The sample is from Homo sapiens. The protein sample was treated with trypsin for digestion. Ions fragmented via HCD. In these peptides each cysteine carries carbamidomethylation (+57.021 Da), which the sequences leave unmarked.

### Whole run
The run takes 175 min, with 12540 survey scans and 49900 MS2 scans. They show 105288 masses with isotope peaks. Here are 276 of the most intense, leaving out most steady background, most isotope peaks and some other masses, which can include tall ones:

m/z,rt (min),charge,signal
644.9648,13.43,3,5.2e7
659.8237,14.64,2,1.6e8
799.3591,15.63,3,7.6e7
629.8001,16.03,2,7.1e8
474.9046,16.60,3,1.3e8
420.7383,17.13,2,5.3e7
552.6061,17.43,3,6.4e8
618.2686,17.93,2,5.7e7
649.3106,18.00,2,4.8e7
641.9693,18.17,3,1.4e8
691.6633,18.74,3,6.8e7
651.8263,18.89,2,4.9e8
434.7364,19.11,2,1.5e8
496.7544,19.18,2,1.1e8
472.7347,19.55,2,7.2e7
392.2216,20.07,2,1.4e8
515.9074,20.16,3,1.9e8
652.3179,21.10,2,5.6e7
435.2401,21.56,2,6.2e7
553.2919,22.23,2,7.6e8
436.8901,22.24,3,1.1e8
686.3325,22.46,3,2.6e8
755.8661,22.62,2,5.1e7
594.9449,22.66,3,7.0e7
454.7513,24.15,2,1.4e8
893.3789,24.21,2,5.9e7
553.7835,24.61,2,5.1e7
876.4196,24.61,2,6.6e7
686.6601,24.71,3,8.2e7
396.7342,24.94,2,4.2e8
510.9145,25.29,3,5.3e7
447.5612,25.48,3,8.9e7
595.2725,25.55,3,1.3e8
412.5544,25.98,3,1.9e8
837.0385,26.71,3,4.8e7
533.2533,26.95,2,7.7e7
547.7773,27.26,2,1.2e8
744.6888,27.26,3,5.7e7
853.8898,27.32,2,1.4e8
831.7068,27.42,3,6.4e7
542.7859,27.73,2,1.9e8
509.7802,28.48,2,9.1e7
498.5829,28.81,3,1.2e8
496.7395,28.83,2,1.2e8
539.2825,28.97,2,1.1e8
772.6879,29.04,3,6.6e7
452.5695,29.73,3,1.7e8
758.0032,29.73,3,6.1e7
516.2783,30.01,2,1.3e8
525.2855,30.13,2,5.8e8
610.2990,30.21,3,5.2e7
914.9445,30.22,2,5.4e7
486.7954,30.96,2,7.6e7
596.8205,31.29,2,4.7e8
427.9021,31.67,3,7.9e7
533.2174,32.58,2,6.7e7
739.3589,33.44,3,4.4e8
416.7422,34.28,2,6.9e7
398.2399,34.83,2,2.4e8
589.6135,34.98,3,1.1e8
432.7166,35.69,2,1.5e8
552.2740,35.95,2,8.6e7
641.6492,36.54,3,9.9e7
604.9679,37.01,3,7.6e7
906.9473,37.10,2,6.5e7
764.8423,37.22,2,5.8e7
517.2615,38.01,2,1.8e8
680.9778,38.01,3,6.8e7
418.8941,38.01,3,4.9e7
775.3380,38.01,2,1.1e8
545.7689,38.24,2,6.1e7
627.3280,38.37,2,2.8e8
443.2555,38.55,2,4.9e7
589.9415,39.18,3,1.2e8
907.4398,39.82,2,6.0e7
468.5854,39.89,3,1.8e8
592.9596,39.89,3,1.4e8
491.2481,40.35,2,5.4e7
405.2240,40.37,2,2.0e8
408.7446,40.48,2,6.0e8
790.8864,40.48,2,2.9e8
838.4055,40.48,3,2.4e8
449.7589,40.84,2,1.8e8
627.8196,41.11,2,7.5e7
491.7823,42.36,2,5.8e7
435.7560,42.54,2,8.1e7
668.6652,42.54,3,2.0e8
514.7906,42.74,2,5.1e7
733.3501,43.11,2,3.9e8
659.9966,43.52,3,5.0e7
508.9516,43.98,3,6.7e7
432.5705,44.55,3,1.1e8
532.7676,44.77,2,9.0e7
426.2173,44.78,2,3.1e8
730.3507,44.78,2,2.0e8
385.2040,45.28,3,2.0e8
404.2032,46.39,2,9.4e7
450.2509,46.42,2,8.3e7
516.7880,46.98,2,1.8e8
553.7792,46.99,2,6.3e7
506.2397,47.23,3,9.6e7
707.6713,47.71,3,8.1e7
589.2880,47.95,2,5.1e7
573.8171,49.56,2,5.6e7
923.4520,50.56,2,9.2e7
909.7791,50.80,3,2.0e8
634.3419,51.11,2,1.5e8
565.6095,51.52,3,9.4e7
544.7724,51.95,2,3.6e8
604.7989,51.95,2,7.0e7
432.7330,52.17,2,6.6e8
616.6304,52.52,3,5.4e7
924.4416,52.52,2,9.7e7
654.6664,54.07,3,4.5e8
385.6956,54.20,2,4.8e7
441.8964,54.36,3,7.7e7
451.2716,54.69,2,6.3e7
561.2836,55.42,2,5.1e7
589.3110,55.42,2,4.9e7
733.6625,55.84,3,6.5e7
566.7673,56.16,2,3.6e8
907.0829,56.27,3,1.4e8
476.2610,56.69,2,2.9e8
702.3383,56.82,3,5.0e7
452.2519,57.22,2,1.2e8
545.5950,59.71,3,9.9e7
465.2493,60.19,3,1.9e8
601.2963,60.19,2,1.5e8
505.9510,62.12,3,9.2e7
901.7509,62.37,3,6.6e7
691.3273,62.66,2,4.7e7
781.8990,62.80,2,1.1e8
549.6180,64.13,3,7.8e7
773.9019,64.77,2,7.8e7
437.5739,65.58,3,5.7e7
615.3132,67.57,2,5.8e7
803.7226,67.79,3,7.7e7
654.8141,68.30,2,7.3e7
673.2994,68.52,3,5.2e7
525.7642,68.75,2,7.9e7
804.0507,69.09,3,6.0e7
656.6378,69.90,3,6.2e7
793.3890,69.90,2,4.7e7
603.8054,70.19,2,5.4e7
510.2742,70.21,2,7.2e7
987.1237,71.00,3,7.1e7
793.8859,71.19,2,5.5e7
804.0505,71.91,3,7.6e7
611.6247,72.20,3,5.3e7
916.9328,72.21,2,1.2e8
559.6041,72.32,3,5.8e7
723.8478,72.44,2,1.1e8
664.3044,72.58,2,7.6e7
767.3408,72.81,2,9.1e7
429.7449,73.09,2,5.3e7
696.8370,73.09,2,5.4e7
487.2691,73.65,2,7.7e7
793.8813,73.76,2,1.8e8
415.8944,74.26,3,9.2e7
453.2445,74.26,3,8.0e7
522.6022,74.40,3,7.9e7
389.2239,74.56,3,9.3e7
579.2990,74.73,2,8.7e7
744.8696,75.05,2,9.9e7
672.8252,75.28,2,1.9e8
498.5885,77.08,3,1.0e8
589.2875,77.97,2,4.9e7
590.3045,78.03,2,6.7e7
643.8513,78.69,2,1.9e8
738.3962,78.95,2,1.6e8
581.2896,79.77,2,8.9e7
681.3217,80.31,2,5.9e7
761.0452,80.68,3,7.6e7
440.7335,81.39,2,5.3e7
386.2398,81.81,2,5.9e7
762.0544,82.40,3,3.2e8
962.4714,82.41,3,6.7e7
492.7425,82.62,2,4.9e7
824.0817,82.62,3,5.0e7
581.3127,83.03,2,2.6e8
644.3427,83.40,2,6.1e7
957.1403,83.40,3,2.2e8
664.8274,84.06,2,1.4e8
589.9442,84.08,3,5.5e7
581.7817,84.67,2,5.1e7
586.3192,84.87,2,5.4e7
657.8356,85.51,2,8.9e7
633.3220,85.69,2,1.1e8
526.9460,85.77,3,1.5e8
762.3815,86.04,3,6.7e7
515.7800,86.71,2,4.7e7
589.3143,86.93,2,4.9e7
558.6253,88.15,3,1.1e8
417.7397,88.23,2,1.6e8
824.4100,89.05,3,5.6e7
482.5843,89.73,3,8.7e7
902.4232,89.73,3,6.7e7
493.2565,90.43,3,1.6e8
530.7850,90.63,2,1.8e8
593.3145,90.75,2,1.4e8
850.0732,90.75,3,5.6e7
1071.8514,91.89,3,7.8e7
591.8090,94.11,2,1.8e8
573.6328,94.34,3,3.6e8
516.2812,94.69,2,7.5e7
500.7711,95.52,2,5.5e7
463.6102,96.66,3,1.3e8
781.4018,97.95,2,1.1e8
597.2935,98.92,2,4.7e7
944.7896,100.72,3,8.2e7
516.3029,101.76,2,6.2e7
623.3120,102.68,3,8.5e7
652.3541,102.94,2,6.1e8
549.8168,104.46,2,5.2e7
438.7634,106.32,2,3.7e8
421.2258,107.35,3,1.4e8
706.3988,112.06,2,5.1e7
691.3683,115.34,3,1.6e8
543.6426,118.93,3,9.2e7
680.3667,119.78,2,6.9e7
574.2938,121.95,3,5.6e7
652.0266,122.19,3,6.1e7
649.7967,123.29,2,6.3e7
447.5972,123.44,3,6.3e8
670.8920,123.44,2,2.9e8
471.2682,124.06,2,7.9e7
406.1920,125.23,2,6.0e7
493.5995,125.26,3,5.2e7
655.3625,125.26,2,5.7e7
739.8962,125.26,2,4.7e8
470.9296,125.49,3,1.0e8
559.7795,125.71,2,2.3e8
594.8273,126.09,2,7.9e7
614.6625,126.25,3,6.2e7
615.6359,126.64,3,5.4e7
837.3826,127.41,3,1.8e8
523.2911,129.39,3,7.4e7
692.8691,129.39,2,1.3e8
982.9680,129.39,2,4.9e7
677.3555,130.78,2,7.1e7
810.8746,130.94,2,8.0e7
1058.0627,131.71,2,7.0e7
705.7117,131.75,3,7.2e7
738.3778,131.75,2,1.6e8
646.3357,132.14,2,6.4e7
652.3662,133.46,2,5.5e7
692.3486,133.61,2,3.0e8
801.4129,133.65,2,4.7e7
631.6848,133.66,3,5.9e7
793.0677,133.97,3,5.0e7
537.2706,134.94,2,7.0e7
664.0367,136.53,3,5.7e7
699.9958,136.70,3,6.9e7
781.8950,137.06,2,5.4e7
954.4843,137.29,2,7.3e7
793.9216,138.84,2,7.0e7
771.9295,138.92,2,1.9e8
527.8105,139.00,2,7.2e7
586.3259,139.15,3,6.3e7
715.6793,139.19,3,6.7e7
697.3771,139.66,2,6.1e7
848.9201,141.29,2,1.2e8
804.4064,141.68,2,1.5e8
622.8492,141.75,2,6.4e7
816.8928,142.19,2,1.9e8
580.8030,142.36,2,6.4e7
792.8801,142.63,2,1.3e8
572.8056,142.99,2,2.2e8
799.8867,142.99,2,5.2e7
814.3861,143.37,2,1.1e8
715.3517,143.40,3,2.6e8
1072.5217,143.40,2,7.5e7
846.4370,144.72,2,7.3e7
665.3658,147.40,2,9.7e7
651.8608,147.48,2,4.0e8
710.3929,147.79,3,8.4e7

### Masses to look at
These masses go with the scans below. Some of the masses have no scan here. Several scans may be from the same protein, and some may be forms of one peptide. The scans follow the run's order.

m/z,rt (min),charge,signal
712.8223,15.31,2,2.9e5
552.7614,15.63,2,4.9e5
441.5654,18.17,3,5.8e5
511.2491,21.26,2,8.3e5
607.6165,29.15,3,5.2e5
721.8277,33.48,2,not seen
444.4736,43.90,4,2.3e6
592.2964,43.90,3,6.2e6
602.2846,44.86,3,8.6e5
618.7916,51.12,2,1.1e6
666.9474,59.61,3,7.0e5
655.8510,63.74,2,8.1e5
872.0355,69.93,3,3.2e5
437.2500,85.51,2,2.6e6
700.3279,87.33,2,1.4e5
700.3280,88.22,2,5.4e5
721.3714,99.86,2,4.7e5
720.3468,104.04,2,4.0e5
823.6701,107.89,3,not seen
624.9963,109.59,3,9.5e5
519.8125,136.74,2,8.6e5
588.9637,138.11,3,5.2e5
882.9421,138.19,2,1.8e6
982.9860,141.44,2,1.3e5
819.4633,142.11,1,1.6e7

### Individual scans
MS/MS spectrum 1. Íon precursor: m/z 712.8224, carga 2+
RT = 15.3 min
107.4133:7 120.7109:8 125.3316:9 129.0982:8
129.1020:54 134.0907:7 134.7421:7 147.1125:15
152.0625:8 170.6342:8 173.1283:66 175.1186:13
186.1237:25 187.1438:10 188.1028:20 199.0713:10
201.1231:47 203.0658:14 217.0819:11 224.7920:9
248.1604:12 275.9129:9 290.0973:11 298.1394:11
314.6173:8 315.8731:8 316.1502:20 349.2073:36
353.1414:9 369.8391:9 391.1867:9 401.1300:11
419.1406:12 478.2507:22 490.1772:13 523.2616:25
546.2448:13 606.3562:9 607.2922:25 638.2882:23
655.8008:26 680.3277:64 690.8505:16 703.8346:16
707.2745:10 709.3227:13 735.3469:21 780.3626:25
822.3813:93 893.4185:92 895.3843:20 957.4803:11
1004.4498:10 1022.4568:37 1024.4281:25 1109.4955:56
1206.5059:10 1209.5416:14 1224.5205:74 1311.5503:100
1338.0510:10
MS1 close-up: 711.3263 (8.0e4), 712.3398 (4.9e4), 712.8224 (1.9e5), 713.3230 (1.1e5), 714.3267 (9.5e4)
Interpreted peaks: y(1) +K (147.1125), y(2) +T (248.1604), y(3) +T (349.2073), y(4) +E (478.2507), y(5) +E (607.2922), y(6) +Q (735.3469), y(7) +S (822.3813), y(8) +A (893.4185), y(9) +E (1022.4568), y(10) +S (1109.4955), y(11) +D (1224.5205), y(12) +S (1311.5503), b(2) +IS (201.1231), b(3) +D (316.1502), y(1)-18 (129.1020), y(9)-18 (1004.4498), y(10)-18^2+ (546.2448), y(11)-18 (1206.5059), b(3)-18 (298.1394), a(2) (173.1283), internal SE-18 (199.0713), internal SD (203.0658), internal SE (217.0819), internal SDS (290.0973), internal SDSE (419.1406)
Proposed peptide: ISDSEASQEETTK - 99%
Source protein: Protein piccolo (PCLO, Q9Y6V0)

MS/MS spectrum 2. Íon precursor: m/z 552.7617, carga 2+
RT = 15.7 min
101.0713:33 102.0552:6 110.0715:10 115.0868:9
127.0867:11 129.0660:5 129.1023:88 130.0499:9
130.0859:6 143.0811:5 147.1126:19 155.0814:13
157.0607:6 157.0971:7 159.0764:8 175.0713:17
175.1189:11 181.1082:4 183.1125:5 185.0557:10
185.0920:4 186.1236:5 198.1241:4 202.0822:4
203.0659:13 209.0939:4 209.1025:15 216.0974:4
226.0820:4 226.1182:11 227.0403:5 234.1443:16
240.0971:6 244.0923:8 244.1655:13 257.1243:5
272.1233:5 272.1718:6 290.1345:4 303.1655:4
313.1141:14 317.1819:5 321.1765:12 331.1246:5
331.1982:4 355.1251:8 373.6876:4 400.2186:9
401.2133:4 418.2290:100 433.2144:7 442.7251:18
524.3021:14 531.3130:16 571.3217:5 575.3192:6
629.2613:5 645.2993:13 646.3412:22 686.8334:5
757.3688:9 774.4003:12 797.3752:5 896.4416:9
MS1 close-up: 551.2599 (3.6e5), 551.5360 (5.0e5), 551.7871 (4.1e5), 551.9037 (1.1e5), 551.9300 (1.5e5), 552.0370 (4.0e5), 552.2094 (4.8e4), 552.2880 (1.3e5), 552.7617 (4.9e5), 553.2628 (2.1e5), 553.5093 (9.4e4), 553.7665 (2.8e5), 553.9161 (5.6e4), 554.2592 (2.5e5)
Interpreted peaks: y(1) +K (147.1126), y(2) +S (234.1443), y(3) +S (321.1765), y(4) +P (418.2290), y(5) +I (531.3130), y(6) +D (646.3412), y(7) +Q (774.4003), b(2) +DS (203.0659), b(3) +Q (331.1246), y(1)-18 (129.1023), y(1)-17 (130.0859), y(3)-18 (303.1655), y(4)-18 (400.2186), y(7)-17 (757.3688), y(8)-18^2+ (442.7251), b(2)-18 (185.0557), b(3)-18 (313.1141), a(2) (175.0713), internal PS-28 (157.0971), internal PS (185.0920), internal SQ (216.0974), internal QD (244.0923), internal QQ (257.1243), internal PSS (272.1233), immonium Q (101.0713)
Proposed peptide: DSQQDIPSSK - 99%
Source protein: Protein piccolo (PCLO, Q9Y6V0)

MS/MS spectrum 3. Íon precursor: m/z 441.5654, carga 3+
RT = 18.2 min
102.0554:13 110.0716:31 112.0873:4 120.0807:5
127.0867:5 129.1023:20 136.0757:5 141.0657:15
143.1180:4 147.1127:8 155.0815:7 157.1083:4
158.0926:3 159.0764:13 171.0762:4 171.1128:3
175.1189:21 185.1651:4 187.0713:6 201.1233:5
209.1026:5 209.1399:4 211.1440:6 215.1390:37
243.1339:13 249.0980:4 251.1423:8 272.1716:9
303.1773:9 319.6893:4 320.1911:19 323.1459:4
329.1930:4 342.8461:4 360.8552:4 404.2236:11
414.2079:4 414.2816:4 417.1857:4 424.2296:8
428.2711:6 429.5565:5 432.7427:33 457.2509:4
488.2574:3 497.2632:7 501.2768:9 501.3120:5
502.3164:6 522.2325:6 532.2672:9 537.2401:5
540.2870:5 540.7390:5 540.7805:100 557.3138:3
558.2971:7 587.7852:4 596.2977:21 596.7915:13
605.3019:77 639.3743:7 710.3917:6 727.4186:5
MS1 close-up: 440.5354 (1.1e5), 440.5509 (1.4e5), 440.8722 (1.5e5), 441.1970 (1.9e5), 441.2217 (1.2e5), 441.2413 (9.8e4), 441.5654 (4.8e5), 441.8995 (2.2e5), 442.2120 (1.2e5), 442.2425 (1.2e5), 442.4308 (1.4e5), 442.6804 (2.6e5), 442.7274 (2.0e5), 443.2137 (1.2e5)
Interpreted peaks: y(1) +R (175.1189), y(2) +P (272.1716), y(3) +R (428.2711), y(4) +E (557.3138), y(6) +GI (727.4186), y(7)^2+ +H (432.7427), y(8)^2+ +Q[Deamidated] (497.2632), y(9)^2+ +S (540.7805), y(9)^3+ (360.8552), y(10)^2+ +E (605.3019), b(2) +IE (243.1339), y(1)-18 (157.1083), y(1)-17 (158.0926), y(4)-17 (540.2870), y(6)-17 (710.3917), y(7)-17^2+ (424.2296), y(8)-18^2+ (488.2574), y(9)-17^2+ (532.2672), y(10)-18^2+ (596.2977), y(10)-17^2+ (596.7915), a(2) (215.1390), internal GI-28 (143.1180), internal GI (171.1128), immonium E (102.0554), immonium H (110.0716), immonium R-17 (112.0873)
Proposed peptide: IESQ[Deamidated]HGIERPR - 99%
Source protein: Protein piccolo (PCLO, Q9Y6V0)

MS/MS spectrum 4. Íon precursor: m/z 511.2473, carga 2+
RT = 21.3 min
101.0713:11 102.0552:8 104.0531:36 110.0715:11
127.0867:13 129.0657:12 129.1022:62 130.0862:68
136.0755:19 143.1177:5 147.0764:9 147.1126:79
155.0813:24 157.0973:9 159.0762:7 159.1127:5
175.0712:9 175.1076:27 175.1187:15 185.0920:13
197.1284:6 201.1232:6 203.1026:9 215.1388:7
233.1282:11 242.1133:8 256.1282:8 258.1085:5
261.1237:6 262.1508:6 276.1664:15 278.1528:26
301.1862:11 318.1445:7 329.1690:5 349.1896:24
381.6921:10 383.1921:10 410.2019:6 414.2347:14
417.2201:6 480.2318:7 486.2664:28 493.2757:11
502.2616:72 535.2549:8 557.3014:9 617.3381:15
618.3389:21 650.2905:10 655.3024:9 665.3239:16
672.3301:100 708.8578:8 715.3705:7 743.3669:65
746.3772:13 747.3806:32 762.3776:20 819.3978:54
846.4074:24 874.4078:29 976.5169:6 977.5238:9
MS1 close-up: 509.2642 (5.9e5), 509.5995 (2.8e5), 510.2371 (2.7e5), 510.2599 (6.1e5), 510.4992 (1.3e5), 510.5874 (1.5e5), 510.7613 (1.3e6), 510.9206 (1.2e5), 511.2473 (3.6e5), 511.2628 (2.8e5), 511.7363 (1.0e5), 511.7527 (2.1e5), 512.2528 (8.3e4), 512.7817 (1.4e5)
Interpreted peaks: y(1) +R (175.1187), y(2) +T (276.1664), y(4) +PE (502.2616), y(5) +Y (665.3239), y(6) +P (762.3776), y(6)^2+ (381.6921), y(7) +G (819.3978), y(7)^2+ (410.2019), b(2) +TT (203.1026), b(2)-18 (185.0920), b(3)-18 (242.1133), a(2) (175.1076), internal TGP (256.1282), internal GPY (318.1445), immonium E (102.0552), immonium Y (136.0755)
Proposed peptide: TTGPYPETR - 90%
Source protein: Protein piccolo (PCLO, Q9Y6V0)
Another precursor seems to contribute: RLTDADAMK (2+), giving y(1) (147.1126), y(2) (278.1528), y(3) (349.1896), b(4) (486.2664), y(5) (535.2549), b(5) (557.3014), b(6) (672.3301), b(7) (743.3669), b(8) (874.4078)

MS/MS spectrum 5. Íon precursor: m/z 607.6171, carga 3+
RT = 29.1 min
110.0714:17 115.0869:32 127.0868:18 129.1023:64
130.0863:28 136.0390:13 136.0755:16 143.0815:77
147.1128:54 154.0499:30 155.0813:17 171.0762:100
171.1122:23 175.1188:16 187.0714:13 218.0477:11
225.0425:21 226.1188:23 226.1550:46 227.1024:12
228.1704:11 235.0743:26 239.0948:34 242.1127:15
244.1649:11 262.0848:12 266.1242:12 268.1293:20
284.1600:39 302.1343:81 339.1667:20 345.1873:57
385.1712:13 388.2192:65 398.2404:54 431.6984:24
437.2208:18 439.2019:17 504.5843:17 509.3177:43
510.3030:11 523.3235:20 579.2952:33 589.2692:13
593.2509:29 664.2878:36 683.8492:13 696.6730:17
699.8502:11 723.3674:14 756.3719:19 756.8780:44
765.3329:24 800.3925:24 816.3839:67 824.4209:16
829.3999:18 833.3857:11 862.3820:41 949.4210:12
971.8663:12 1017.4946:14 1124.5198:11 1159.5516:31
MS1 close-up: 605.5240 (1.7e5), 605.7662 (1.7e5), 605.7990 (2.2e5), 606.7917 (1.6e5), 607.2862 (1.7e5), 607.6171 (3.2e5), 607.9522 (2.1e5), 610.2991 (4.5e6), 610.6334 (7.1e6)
Interpreted peaks: y(1) +R (175.1188), y(5) (593.2509), y(6) +A (664.2878), y(7) +T (765.3329), y(8) +P (862.3820), y(8)^2+ (431.6984), y(9) +S (949.4210), y(11) +PL (1159.5516), b(2) +SM[Oxidation] (235.0743), y(13)-18^2+ (683.8492), b(2)-64 (171.0762)
Proposed peptide: SM[Oxidation]SDPKPLSPTADESSR - 90%
Source protein: Protein piccolo (PCLO, Q9Y6V0)

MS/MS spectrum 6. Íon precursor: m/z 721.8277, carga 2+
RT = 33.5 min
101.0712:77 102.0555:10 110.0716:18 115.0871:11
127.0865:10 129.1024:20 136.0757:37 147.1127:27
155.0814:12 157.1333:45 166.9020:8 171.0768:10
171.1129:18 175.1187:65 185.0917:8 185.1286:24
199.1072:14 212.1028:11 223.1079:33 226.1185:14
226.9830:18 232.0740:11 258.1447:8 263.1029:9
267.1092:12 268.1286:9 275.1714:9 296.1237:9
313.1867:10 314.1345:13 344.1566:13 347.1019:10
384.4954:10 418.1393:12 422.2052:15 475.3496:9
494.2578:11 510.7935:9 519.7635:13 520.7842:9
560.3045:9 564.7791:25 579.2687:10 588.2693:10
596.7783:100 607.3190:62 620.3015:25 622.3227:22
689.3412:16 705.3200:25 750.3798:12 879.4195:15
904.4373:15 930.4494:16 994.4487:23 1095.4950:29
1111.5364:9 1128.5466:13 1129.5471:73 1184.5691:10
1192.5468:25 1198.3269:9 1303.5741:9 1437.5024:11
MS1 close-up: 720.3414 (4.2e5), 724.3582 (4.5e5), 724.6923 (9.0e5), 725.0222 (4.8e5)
Interpreted peaks: y(1) +K (147.1127), y(2) +Q (275.1714), y(3) +M[Oxidation] (422.2052), y(5) +SI (622.3227), y(6) +Q (750.3798), y(7) +E (879.4195), y(8) +D (994.4487), y(9) +T (1095.4950), y(10) +P (1192.5468), y(10)^2+ (596.7783), y(1)-18 (129.1024), y(2)-17 (258.1447), y(8)-64 (930.4494), y(10)-64 (1128.5466), y(10)-64^2+ (564.7791), y(10)-17^2+ (588.2693), a(2) (223.1079), internal PTD-18 (296.1237), internal PTD (314.1345), immonium Q (101.0712), immonium E (102.0555), immonium Y (136.0757)
Proposed peptide: YSPTDEQSIM[Oxidation]QK - 99%
Source protein: Protein piccolo (PCLO, Q9Y6V0)

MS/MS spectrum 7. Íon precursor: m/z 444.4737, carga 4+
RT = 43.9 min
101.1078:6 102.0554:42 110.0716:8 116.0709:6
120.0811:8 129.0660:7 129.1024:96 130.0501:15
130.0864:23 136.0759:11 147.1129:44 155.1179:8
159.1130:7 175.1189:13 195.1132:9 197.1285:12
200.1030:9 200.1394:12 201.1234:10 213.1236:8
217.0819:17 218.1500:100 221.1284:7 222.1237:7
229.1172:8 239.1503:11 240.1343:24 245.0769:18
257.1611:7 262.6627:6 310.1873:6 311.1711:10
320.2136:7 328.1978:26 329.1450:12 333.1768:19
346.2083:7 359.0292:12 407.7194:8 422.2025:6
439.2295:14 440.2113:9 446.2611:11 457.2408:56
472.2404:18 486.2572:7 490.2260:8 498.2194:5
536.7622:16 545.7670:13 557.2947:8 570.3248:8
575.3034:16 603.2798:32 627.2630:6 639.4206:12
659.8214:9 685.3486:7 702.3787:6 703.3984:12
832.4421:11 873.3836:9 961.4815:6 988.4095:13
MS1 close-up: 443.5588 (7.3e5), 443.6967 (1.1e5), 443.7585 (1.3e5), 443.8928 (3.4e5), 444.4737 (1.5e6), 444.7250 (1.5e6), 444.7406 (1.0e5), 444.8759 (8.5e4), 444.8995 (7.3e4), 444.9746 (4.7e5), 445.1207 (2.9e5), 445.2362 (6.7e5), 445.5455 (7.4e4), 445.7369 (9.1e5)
Interpreted peaks: y(1) +K (147.1129), y(2) +A (218.1500), y(3) +D (333.1768), y(4) +I (446.2611), y(5) +E (575.3034), y(6) +K (703.3984), y(7) +E (832.4421), y(8) +E (961.4815), y(9)^2+ +E (545.7670), y(10)^2+ +D (603.2798), y(11)^2+ +L (659.8214), b(2) +KQ (257.1611), b(3) +A (328.1978), b(4) +E (457.2408), b(5) +L (570.3248), b(6) +D (685.3486), y(1)-18 (129.1024), y(1)-17 (130.0864), y(2)-18 (200.1394), y(2)-17 (201.1234), y(5)-18 (557.2947), y(7)-18^2+ (407.7194), y(8)-18^2+ (472.2404), y(9)-18^2+ (536.7622), b(2)-18 (239.1503), b(2)-17 (240.1343), b(2)-18^2+ (120.0811), b(3)-18 (310.1873), b(3)-17 (311.1711), b(4)-18 (439.2295), a(1) (101.1078), internal QA (200.1030), internal DE-28 (217.0819), internal LD (229.1172), internal DE (245.0769), internal QAE (329.1450), internal KEID (486.2572), immonium E (102.0554)
Proposed peptide: KQAELDEEEKEIDAK - 99%
Source protein: Protein piccolo (PCLO, Q9Y6V0) (or a close relative)

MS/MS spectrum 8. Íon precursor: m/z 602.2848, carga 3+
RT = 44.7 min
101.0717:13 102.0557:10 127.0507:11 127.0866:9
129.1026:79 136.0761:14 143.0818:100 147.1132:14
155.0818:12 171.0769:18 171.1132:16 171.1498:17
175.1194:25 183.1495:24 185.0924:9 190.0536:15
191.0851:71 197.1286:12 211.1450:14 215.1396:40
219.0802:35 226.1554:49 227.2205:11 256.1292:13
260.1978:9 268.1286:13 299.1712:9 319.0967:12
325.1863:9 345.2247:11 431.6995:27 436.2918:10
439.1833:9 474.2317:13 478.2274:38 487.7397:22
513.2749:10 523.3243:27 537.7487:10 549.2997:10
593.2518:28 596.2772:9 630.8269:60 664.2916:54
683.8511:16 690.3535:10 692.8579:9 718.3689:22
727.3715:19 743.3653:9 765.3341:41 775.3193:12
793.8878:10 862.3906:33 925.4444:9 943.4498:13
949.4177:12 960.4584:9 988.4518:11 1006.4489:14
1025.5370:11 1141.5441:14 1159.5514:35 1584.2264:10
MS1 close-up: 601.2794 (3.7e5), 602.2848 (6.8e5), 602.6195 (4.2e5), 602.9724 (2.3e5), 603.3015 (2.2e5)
Against scan 5, this peptide measures about 16.00 Da lighter. The peaks in common include scan 5's y(1), y(5), y(6), y(7), y(8), y(8)^2+, y(9) and y(11). Shifted by that mass: scan 5's b(2) to 219.0802.
Interpreted peaks: y(1) +R (175.1194), y(4) +ESS (478.2274), y(5) +D (593.2518), y(6) +A (664.2916), y(7) +T (765.3341), y(8) +P (862.3906), y(8)^2+ (431.6995), y(9) +S (949.4177), y(11) +PL (1159.5514), y(13)^2+ +PK (692.8579), y(15)^2+ +SD (793.8878), b(2) +SM (219.0802), b(9) (943.4498), b(11) +PT (1141.5441), y(13)-18^2+ (683.8511), b(9)-18 (925.4444), a(2) (191.0851), prec-18^3+ (596.2772), internal PKPL (436.2918), internal PKPLS (523.3243), immonium E (102.0557)
Proposed peptide: SMSDPKPLSPTADESSR - 99%
Source protein: Protein piccolo (PCLO, Q9Y6V0)

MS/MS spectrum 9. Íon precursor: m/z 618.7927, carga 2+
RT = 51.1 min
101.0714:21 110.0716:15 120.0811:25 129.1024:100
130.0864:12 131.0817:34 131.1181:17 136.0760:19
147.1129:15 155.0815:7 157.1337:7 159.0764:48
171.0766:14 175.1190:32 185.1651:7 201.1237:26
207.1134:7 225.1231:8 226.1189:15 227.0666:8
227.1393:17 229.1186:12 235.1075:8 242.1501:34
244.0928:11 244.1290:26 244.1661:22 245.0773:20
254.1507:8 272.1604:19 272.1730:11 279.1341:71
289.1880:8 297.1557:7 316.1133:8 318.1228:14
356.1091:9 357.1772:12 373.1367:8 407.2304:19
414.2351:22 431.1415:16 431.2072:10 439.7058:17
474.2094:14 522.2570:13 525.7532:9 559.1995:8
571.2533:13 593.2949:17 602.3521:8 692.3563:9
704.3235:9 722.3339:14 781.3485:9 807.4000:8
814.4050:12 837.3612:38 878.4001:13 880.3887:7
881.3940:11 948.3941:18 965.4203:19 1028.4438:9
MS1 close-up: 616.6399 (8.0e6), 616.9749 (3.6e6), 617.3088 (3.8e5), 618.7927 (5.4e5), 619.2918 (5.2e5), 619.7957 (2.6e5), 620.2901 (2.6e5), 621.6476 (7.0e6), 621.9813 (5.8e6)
Interpreted peaks: y(2) +PY (279.1341), y(3) +K (407.2304), y(4) +D (522.2570), y(5) +A (593.2949), y(6) +E (722.3339), y(7) +D (837.3612), y(8) +Q (965.4203), b(2) +SA (159.0764), b(3) +L (272.1604), y(6)-18 (704.3235), y(8)-17 (948.3941), y(8)-18^2+ (474.2094), b(3)-18 (254.1507), a(2) (131.0817), a(3) (244.1661), internal DEA (316.1133), internal LQD (357.1772), internal QDE (373.1367), internal DEAD (431.1415), immonium Q (101.0714), immonium Y (136.0760)
Proposed peptide: SALQDEADKPY - 99%
Source protein: Protein piccolo (PCLO, Q9Y6V0)

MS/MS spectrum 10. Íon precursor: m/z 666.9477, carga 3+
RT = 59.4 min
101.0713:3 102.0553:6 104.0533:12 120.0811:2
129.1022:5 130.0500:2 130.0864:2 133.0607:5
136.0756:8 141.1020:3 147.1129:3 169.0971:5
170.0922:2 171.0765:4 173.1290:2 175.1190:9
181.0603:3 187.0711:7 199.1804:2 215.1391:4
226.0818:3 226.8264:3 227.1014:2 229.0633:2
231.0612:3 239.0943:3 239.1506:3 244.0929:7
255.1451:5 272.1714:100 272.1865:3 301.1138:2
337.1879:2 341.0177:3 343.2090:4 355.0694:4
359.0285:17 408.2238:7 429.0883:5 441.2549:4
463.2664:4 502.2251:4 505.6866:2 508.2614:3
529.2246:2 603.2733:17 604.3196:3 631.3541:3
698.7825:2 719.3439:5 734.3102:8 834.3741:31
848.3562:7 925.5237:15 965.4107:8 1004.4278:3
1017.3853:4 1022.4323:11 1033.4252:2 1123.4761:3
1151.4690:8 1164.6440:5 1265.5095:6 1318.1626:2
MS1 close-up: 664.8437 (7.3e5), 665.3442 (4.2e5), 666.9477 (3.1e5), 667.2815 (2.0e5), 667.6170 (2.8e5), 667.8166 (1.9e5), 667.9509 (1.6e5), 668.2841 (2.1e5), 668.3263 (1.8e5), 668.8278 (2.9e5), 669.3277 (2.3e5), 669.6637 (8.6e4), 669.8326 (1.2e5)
Interpreted peaks: y(1) +R (175.1190), y(2) +P (272.1714), y(4) +DD (502.2251), y(5) +T (603.2733), y(6) +M (734.3102), y(7) +N (848.3562), b(4) (441.2549), b(5) +Y (604.3196), b(6) +D (719.3439), b(7) +D (834.3741), b(8) +M (965.4107), b(9) +G (1022.4323), b(10) +E (1151.4690), b(11) +N (1265.5095), b(12)^2+ +M (698.7825), y(2)-17 (255.1451), y(9)-17 (1017.3853), b(2)-17 (239.1506), b(2)-17^2+ (120.0811), b(9)-18 (1004.4278), a(10) (1123.4761), internal GE (187.0711), internal EN-18 (226.0818), internal DD (231.0612), internal EN (244.0929), internal GEN (301.1138), immonium Q (101.0713), immonium E (102.0553), immonium M (104.0533), immonium Y (136.0756)
Proposed peptide: VRGQYDDMGENMTDDPR - 99%
Source protein: Protein piccolo (PCLO, Q9Y6V0)

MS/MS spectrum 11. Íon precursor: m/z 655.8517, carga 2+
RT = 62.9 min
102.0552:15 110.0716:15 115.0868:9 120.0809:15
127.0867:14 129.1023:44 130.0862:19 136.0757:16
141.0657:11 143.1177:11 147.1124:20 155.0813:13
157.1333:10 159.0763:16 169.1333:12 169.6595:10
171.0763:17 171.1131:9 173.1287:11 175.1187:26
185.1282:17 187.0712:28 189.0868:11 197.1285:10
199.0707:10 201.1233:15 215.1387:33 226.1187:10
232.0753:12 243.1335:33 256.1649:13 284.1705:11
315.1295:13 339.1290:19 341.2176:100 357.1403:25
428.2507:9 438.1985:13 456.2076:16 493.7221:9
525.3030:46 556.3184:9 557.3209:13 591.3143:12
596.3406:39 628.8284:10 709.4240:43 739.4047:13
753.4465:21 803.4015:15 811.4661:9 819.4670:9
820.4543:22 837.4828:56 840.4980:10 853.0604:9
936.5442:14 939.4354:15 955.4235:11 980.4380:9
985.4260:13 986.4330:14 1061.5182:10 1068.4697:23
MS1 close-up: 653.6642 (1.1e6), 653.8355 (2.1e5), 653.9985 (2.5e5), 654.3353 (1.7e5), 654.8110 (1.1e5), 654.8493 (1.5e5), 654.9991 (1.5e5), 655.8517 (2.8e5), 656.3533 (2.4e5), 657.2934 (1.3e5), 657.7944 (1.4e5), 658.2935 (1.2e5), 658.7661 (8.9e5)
Interpreted peaks: y(1) +K (147.1124), y(3) +PP (341.2176), y(4) +S (428.2507), y(5) +P (525.3030), y(6) +A (596.3406), y(7) +L (709.4240), y(8) +Q (837.4828), y(9) +V (936.5442), b(2) +AD (187.0712), y(1)-18 (129.1023), y(1)-17 (130.0862), y(8)-18 (819.4670), y(8)-17 (820.4543), b(4)-18 (357.1403), b(5)-18 (456.2076), a(2) (159.0763)
Proposed peptide: ADSTVQLAPSPPK - 99%
Source protein: Protein piccolo (PCLO, Q9Y6V0)

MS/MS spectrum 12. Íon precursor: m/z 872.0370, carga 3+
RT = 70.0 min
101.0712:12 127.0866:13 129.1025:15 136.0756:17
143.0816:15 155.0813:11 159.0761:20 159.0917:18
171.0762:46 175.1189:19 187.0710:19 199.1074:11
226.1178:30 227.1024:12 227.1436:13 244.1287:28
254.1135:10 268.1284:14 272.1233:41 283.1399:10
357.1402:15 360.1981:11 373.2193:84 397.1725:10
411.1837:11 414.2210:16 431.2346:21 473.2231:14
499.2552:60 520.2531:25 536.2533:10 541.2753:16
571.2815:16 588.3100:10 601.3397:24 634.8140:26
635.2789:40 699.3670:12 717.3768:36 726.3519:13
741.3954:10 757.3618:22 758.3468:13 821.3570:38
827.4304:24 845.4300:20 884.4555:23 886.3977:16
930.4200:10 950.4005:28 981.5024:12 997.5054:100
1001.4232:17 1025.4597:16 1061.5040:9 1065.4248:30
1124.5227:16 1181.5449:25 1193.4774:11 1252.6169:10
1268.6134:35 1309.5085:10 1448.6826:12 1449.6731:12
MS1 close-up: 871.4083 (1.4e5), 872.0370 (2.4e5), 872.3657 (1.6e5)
Interpreted peaks: y(1) +R (175.1189), y(3) +PT (373.2193), y(4) +M[Oxidation] (520.2531), y(5) +D (635.2789), y(6) +W (821.3570), y(6)^2+ (411.1837), y(7) +E (950.4005), y(8) +D (1065.4248), y(9) +Q (1193.4774), b(7) (717.3768), b(8) +Q (845.4300), b(10) +TD (1061.5040), y(5)-64 (571.2815), y(6)-64 (757.3618), y(7)-64 (886.3977), y(8)-64 (1001.4232), b(2)-17 (199.1074), b(7)-18 (699.3670), b(8)-18 (827.4304), b(8)-18^2+ (414.2210), immonium Q (101.0712), immonium W (159.0917)
Proposed peptide: KSVDTSVQTDDEDQDEWDM[Oxidation]PTR with an M+1 precursor - 98%
Source protein: Protein piccolo (PCLO, Q9Y6V0)

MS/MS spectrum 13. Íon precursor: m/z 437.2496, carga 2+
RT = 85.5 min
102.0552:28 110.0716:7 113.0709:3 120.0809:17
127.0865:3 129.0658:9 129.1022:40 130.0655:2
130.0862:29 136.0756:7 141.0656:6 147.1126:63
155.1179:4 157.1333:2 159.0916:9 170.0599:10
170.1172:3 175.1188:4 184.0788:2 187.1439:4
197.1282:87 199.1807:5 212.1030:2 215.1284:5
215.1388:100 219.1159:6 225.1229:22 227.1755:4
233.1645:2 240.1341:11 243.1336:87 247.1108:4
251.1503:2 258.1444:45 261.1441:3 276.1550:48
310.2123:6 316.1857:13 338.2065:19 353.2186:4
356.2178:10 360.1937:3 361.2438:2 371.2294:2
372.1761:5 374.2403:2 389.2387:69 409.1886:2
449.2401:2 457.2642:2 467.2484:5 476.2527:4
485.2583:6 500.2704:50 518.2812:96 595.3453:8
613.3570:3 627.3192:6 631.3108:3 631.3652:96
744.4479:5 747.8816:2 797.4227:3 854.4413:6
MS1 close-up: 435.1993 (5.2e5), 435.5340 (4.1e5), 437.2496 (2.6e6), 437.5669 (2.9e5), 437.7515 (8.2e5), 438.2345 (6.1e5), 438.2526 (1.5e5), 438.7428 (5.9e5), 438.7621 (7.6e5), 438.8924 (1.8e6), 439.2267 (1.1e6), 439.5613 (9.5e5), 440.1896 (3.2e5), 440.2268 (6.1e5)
Interpreted peaks: y(1) +K (147.1126), y(2) +E (276.1550), y(3) +L (389.2387), y(4) +E (518.2812), y(5) +L (631.3652), y(5)^2+ (316.1857), y(6) +L (744.4479), b(2) +EL (243.1336), b(3) +L (356.2178), b(4) +E (485.2583), y(1)-18 (129.1022), y(1)-17 (130.0862), y(2)-18 (258.1444), y(3)-18 (371.2294), y(4)-18 (500.2704), y(5)-18 (613.3570), b(2)-18 (225.1229), b(3)-18 (338.2065), b(4)-18 (467.2484), a(1) (102.0552), a(2) (215.1388), a(4) (457.2642), internal LL-28 (199.1807), internal LL (227.1755), internal ELE (372.1761)
Proposed peptide: ELLELEK - 98%
Source protein: Protein piccolo (PCLO, Q9Y6V0) (or a close relative)

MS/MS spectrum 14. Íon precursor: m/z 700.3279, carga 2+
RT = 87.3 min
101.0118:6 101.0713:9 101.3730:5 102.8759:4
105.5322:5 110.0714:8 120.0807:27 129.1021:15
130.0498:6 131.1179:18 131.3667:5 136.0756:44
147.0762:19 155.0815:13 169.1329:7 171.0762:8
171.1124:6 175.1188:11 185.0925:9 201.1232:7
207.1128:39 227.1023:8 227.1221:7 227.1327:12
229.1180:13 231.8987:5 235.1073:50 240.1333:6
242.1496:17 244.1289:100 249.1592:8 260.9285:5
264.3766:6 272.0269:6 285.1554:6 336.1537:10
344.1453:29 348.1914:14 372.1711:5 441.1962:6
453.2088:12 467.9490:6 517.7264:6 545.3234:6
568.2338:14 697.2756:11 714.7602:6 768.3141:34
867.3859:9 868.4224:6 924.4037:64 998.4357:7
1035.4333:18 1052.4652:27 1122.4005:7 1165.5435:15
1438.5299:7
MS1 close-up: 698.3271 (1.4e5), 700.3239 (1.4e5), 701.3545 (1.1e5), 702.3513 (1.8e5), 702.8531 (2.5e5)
Interpreted peaks: y(3) +RDY (453.2088), y(4) +D (568.2338), y(5) +E (697.2756), y(6) +A (768.3141), y(7) +V (867.3859), y(8) +G (924.4037), y(9) +Q (1052.4652), y(10) +L (1165.5435), b(2) +AY (235.1073), b(3) +L (348.1914), y(9)-17 (1035.4333), y(9)-18^2+ (517.7264), a(2) (207.1128), internal VA (171.1124), internal LQ (242.1496), internal QGV (285.1554), immonium Q (101.0713), immonium Y (136.0756)
Proposed peptide: AYLQGVAEDRDY - 99%
Source protein: Protein piccolo (PCLO, Q9Y6V0)

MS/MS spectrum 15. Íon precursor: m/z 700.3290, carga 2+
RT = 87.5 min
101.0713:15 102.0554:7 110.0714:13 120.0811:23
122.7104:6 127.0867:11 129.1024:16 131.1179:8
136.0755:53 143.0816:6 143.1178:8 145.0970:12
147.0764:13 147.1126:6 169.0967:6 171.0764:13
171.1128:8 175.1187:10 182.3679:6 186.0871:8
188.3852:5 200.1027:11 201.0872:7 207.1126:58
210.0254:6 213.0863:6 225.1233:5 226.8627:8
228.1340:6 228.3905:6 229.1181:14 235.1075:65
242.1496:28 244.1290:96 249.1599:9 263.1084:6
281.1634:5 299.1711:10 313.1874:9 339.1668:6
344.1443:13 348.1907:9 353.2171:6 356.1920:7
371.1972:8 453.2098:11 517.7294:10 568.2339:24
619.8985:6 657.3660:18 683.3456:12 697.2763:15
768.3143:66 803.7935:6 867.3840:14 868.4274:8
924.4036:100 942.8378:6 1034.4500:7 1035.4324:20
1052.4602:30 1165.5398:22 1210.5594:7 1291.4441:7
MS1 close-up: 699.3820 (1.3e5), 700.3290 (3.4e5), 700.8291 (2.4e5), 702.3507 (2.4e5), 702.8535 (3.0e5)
The same precursor as scan 14 and at about the same time. Shared peaks include that scan's y(3), y(4), y(5), y(6), y(7), y(8), y(9) and y(10).
Interpreted peaks: y(3) +RDY (453.2098), y(4) +D (568.2339), y(5) +E (697.2763), y(6) +A (768.3143), y(7) +V (867.3840), y(8) +G (924.4036), y(9) +Q (1052.4602), y(10) +L (1165.5398), b(2) +AY (235.1075), b(3) +L (348.1907), y(9)-18 (1034.4500), y(9)-17 (1035.4324), y(9)-18^2+ (517.7294), a(2) (207.1126), internal VA-28 (143.1178), internal VA (171.1128), internal QG (186.0871), internal AE (201.0872), internal GVA (228.1340), internal LQ (242.1496), internal LQG (299.1711), internal QGVA (356.1920), immonium Q (101.0713), immonium E (102.0554), immonium Y (136.0755)
Proposed peptide: AYLQGVAEDRDY - 99%
Source protein: Protein piccolo (PCLO, Q9Y6V0)

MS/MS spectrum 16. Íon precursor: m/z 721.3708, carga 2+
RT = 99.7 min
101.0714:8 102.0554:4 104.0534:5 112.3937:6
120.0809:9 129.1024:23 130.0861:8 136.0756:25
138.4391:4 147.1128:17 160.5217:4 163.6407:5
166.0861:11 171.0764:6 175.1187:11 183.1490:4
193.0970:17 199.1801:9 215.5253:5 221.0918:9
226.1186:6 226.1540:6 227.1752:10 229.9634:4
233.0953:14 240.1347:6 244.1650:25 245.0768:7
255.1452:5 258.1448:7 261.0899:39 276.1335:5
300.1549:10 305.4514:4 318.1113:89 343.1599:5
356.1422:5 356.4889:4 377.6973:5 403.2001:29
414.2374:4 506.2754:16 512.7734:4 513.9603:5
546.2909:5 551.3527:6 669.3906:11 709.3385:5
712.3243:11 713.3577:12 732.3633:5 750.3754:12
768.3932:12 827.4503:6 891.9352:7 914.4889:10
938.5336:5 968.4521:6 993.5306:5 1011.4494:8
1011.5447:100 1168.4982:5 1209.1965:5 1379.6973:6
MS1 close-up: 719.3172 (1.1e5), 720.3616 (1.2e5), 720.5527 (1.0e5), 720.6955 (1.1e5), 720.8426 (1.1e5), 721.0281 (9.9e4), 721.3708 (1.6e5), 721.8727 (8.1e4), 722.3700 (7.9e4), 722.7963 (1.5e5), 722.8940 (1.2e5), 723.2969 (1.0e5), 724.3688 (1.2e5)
Interpreted peaks: y(1) +K (147.1128), y(2) +P (244.1650), y(6) (669.3906), y(8)^2+ +GT (414.2374), y(9) +S (914.4889), y(10) +P (1011.5447), y(10)^2+ (506.2754), b(2) +ME (261.0899), b(3) +G (318.1113), y(1)-18 (129.1024), y(1)-17 (130.0861), y(2)-18 (226.1540), y(10)-18 (993.5306), a(2) (233.0953), internal PQ (226.1186), internal EGL (300.1549), internal PSGT (343.1599), immonium Q (101.0714), immonium E (102.0554), immonium M (104.0534)
Proposed peptide: MEGLPSGTPQSLPK - 99%
Source protein: Protein piccolo (PCLO, Q9Y6V0)

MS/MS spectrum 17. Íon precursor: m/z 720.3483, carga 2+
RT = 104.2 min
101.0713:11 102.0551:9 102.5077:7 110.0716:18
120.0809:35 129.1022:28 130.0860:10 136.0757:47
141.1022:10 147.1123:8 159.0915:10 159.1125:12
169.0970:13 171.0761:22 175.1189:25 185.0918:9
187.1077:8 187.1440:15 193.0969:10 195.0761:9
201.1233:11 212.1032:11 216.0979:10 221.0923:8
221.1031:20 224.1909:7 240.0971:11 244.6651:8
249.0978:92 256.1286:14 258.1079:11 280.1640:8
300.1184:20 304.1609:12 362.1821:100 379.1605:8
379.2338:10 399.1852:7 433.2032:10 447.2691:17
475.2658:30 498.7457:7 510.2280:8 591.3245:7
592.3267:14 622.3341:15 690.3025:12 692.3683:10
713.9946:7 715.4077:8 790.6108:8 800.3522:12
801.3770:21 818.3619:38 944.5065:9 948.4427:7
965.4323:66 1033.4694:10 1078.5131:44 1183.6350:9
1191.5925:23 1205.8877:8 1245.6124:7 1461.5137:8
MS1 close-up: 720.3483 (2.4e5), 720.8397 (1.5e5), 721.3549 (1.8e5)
Interpreted peaks: y(1) +R (175.1189), y(2) +E (304.1609), y(3) +E (433.2032), y(5) +QE (690.3025), y(6) +Q (818.3619), y(7) +F (965.4323), y(8) +L (1078.5131), y(9) +L (1191.5925), b(2) +[Gln->pyro-Glu]-QH (249.0978), b(3) +L (362.1821), b(4) +L (475.2658), b(5) +F (622.3341), y(6)-18 (800.3522), a(2) (221.1031), a(4) (447.2691), internal QE-18 (240.0971), internal QE (258.1079), immonium Q (101.0713), immonium E (102.0551), immonium H (110.0716), immonium F (120.0809)
Proposed peptide: [Gln->pyro-Glu]-QHLLFQQEEER - 99%
Source protein: Protein piccolo (PCLO, Q9Y6V0)

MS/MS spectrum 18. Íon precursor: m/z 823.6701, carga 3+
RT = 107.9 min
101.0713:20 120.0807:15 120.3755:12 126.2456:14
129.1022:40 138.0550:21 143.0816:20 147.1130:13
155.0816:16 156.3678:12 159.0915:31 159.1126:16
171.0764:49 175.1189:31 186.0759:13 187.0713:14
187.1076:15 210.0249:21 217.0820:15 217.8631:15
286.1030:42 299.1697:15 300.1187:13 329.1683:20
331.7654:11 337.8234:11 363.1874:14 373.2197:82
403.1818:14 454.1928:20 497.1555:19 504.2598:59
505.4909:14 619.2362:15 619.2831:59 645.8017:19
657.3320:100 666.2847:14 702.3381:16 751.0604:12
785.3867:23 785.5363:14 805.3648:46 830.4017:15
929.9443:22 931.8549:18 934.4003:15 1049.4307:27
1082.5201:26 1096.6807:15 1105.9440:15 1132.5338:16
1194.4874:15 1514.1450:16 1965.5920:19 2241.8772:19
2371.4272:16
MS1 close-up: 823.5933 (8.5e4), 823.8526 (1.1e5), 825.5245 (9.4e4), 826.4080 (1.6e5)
Interpreted peaks: y(1) +R (175.1189), y(3) +PT (373.2197), y(4) +M (504.2598), y(5) +D (619.2831), y(6) +W (805.3648), y(7) +E (934.4003), y(8) +D (1049.4307), b(2) +SV (187.1076), b(4) +DT (403.1818), y(15)-18^2+ (931.8549), a(2) (159.1126), immonium Q (101.0713), immonium W (159.0915)
Proposed peptide: SVDTSVQTDDEDQDEWDMPTR - 90%
Source protein: Protein piccolo (PCLO, Q9Y6V0)

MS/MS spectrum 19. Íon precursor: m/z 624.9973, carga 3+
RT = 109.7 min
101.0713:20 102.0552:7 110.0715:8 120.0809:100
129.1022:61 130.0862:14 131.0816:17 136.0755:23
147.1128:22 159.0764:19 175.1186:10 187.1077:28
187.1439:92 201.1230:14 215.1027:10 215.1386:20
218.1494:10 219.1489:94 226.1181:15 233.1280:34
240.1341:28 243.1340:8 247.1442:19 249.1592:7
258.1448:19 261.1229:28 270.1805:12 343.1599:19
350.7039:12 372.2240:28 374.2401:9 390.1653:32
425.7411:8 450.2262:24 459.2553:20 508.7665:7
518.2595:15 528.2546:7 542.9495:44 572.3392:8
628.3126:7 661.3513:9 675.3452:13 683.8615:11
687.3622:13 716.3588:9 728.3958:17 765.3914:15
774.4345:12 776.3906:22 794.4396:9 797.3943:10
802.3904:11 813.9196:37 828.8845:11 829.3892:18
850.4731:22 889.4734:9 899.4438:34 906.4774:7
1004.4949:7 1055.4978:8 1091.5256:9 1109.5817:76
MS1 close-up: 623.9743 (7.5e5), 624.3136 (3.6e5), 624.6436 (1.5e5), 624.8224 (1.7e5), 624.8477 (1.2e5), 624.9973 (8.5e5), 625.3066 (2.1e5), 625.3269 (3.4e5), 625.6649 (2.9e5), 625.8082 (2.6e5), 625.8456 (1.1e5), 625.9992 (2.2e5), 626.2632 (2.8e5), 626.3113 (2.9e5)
Interpreted peaks: y(1) +K (147.1128), y(3) +PQ (372.2240), y(4) +S (459.2553), y(5) +I (572.3392), y(6) +D (687.3622), y(7) +D (802.3904), y(8) +P (899.4438), y(8)^2+ (450.2262), y(10) +PL (1109.5817), y(12)^2+ +EK (683.8615), y(13)^2+ +Y (765.3914), y(14)^2+ +P (813.9196), y(14)^3+ (542.9495), b(2) +FV (247.1442), y(1)-18 (129.1022), y(1)-17 (130.0862), y(2)-17 (258.1448), y(12)-17^2+ (675.3452), a(2) (219.1489), internal IS (201.1230), internal PQ (226.1181), internal PY-28 (233.1280), internal PY (261.1229), internal PYE (390.1653), internal PYEK (518.2595), internal PYEKPL (728.3958), immonium Q (101.0713), immonium E (102.0552), immonium F (120.0809), immonium Y (136.0755)
Proposed peptide: FVPYEKPLPDDISPQK - 99%
Source protein: Protein piccolo (PCLO, Q9Y6V0)

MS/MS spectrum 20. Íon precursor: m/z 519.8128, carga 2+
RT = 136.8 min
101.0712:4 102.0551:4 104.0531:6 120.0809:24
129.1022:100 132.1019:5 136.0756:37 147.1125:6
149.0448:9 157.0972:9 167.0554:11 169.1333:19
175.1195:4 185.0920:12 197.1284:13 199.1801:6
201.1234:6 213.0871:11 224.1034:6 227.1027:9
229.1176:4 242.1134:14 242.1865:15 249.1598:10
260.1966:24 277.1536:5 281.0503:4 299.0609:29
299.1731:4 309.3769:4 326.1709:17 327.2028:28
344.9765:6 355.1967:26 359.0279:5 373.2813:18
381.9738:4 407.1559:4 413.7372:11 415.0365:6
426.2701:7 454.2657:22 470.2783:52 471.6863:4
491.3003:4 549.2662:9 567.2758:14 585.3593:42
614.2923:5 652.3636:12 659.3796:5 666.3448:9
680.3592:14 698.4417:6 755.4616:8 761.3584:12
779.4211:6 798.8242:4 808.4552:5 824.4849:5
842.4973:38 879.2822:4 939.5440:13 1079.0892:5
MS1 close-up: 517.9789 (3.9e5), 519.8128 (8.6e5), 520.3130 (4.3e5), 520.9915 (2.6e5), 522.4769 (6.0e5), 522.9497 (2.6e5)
Interpreted peaks: y(1) +L (132.1019), y(2) +K (260.1966), y(3) +L (373.2813), y(5) +PD (585.3593), y(6) +L (698.4417), y(7) +G (755.4616), y(8) +S (842.4973), y(9) +P (939.5440), y(9)^2+ (470.2783), b(2) +VP (197.1284), b(5) +SGL (454.2657), b(7) +PD (666.3448), b(8) +L (779.4211), y(2)-18 (242.1865), y(8)-18 (824.4849), a(2) (169.1333), a(5) (426.2701), internal PSG-18 (224.1034), internal PSG (242.1134), internal LPD (326.1709), internal PSGL (355.1967), internal PSGLPD (567.2758)
Proposed peptide: VPSGLPDLKL - 99%
Source protein: Biglycan (BGN, P21810)

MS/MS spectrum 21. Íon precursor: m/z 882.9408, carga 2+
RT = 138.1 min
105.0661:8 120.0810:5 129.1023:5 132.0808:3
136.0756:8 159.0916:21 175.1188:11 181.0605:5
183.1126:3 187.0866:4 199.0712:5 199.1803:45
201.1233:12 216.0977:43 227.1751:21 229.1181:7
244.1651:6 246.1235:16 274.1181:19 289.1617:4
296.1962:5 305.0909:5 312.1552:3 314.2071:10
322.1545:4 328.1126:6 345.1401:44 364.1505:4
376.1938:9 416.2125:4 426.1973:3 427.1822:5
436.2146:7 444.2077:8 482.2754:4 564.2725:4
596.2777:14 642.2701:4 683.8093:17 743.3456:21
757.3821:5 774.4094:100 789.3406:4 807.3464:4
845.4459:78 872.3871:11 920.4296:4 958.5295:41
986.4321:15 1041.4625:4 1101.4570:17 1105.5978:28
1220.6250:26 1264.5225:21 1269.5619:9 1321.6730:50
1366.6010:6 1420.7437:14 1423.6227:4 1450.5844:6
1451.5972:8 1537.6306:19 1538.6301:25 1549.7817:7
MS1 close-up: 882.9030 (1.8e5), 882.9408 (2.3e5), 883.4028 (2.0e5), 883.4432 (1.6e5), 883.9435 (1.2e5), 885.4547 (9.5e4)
Interpreted peaks: y(1) +R (175.1188), y(4) +SSS (436.2146), y(5) +Q (564.2725), y(7) +PL (774.4094), y(8) +A (845.4459), y(9) +L (958.5295), y(10) +F (1105.5978), y(11) +D (1220.6250), y(12) +T (1321.6730), y(13) +V (1420.7437), y(14) +E (1549.7817), b(2) +SQ (216.0977), b(3) +E (345.1401), b(4) +V (444.2077), b(7) +TDF (807.3464), b(8) +L (920.4296), y(7)-17 (757.3821), b(2)-17 (199.0712), b(3)-17 (328.1126), b(4)-18 (426.1973), b(4)-17 (427.1822), b(6)-18 (642.2701), b(7)-18 (789.3406), a(4) (416.2125), internal VT-18 (183.1126), internal VT (201.1233), internal EV (229.1181), internal TDF (364.1505), immonium F (120.0810)
Proposed peptide: SQEVTDFLAPLQSSSR - 99%
Source protein: Protein piccolo (PCLO, Q9Y6V0)
Another precursor seems to contribute: LISWYDNEFGYSNR (2+), giving b(2) (227.1751), y(2) (289.1617), b(3) (314.2071), y(3) (376.1938), y(5) (596.2777), y(6) (743.3456), y(7) (872.3871), y(8) (986.4321), y(9) (1101.4570), y(10) (1264.5225), y(12) (1537.6306)

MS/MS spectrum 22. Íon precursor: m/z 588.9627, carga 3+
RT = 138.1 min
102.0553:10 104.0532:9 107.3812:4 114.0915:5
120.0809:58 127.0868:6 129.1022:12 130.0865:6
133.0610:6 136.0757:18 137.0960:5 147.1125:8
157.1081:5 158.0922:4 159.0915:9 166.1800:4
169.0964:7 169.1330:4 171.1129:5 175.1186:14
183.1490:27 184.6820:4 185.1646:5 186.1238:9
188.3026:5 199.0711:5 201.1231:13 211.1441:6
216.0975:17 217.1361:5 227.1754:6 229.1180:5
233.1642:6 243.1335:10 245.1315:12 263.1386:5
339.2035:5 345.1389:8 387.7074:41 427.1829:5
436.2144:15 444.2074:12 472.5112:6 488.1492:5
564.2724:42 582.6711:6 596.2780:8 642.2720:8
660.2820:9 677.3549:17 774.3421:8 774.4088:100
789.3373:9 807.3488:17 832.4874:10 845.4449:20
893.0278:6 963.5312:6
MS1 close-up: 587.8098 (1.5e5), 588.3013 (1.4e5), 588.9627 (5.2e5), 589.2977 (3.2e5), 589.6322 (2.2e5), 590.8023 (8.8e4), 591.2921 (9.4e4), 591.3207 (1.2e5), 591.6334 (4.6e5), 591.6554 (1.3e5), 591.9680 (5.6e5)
The same neutral mass as scan 21, at another charge and at about the same time. Recurring here: scan 21's b(3), b(4), b(7), y(1), y(4), y(5), y(7) and y(8).
Interpreted peaks: y(1) +R (175.1186), y(4) +SSS (436.2144), y(5) +Q (564.2724), y(6) +L (677.3549), y(7) +P (774.4088), y(7)^2+ (387.7074), y(8) +A (845.4449), b(2) +SQ (216.0975), b(3) +E (345.1389), b(4) +V (444.2074), b(6) +TD (660.2820), b(7) +F (807.3488), y(1)-18 (157.1081), y(1)-17 (158.0922), b(2)-17 (199.0711), b(4)-17 (427.1829), b(6)-18 (642.2720), b(7)-18 (789.3373), internal AP (169.0964), internal PL-28 (183.1490), internal VT (201.1231), internal PL (211.1441), internal EV (229.1180), internal PLQ (339.2035), immonium E (102.0553), immonium F (120.0809)
Proposed peptide: SQEVTDFLAPLQSSSR - 99%
Source protein: Protein piccolo (PCLO, Q9Y6V0)

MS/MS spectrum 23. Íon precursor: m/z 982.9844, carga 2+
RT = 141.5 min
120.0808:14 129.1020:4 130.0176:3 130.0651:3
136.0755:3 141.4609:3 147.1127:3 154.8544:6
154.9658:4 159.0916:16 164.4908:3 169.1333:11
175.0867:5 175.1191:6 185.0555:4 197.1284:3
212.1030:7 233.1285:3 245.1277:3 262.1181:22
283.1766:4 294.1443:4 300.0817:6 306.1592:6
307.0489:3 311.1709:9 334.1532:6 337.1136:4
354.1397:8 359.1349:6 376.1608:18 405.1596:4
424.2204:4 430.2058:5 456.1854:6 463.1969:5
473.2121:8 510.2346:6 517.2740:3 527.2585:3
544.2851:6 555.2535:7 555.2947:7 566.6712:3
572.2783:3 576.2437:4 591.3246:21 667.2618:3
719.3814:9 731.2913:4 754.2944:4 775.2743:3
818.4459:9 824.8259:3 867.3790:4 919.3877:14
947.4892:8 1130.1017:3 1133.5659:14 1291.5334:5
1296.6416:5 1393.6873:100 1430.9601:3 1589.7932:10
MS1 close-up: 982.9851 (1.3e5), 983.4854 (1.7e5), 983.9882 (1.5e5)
Interpreted peaks: y(1) +R (175.1191), y(5) (591.3246), y(6) +Q (719.3814), y(7) +V (818.4459), y(8) +E (947.4892), y(9) +W (1133.5659), y(10) +Y (1296.6416), y(11) +P (1393.6873), y(13) +PV (1589.7932), b(2) +FN (262.1181), b(3) +N (376.1608), b(4) +P (473.2121), b(5) +V (572.2783), b(3)-17 (359.1349), b(4)-17 (456.1854), b(5)-17 (555.2535), a(5) (544.2851), internal PV-28 (169.1333), internal PV (197.1284), internal NP (212.1030), internal NPV (311.1709), internal PYWE (576.2437), immonium F (120.0808), immonium Y (136.0755), immonium W (159.0916)
Proposed peptide: FNNPVPYWEVQPATFR - 99%
Source protein: Biglycan (BGN, P21810)

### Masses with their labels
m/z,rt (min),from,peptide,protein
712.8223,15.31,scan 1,ISDSEASQEETTK,PCLO
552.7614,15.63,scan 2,DSQQDIPSSK,PCLO
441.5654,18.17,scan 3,IESQ[Deamidated]HGIERPR,PCLO
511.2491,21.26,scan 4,TTGPYPETR,PCLO
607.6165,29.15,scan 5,SM[Oxidation]SDPKPLSPTADESSR,PCLO
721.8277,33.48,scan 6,YSPTDEQSIM[Oxidation]QK,PCLO
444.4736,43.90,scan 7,KQAELDEEEKEIDAK,PCLO (or a close relative)
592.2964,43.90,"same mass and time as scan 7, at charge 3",KQAELDEEEKEIDAK,PCLO (or a close relative)
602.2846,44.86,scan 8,SMSDPKPLSPTADESSR,PCLO
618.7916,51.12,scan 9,SALQDEADKPY,PCLO
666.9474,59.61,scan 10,VRGQYDDMGENMTDDPR,PCLO
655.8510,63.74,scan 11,ADSTVQLAPSPPK,PCLO
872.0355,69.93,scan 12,KSVDTSVQTDDEDQDEWDM[Oxidation]PTR with an M+1 precursor,PCLO
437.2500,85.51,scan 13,ELLELEK,PCLO (or a close relative)
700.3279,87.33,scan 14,AYLQGVAEDRDY,PCLO
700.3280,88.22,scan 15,AYLQGVAEDRDY,PCLO
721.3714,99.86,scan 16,MEGLPSGTPQSLPK,PCLO
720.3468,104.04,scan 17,[Gln->pyro-Glu]-QHLLFQQEEER,PCLO
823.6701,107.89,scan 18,SVDTSVQTDDEDQDEWDMPTR,PCLO
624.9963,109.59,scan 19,FVPYEKPLPDDISPQK,PCLO
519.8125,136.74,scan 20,VPSGLPDLKL,BGN
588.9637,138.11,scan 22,SQEVTDFLAPLQSSSR,PCLO
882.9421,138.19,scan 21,SQEVTDFLAPLQSSSR,PCLO
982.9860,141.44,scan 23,FNNPVPYWEVQPATFR,BGN
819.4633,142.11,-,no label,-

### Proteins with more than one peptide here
- Scans 1, 2, 3, 4, 5, 6, 7, 8, 9, 10, 11, 12, 13, 14, 15, 16, 17, 18, 19, 21 and 22: 18 peptides of Protein piccolo (PCLO, Q9Y6V0). These scans cover residues 179-191, 1295-1308, 1482-1491, 1893-1904, 3042-3050, 3219-3225, 3265-3275, 3419-3435, 3466-3487, 3606-3618, 3640-3655, 3678-3694, 3783-3797, 3822-3833, 3847-3857, 4088-4103 and 4273-4283 of its 5142 residues. 2 of the peptides could also come from a close relative.
- Scans 20 and 23: 2 peptides of Biglycan (BGN, P21810). These scans cover residues 292-301 and 338-353 of its 368 residues.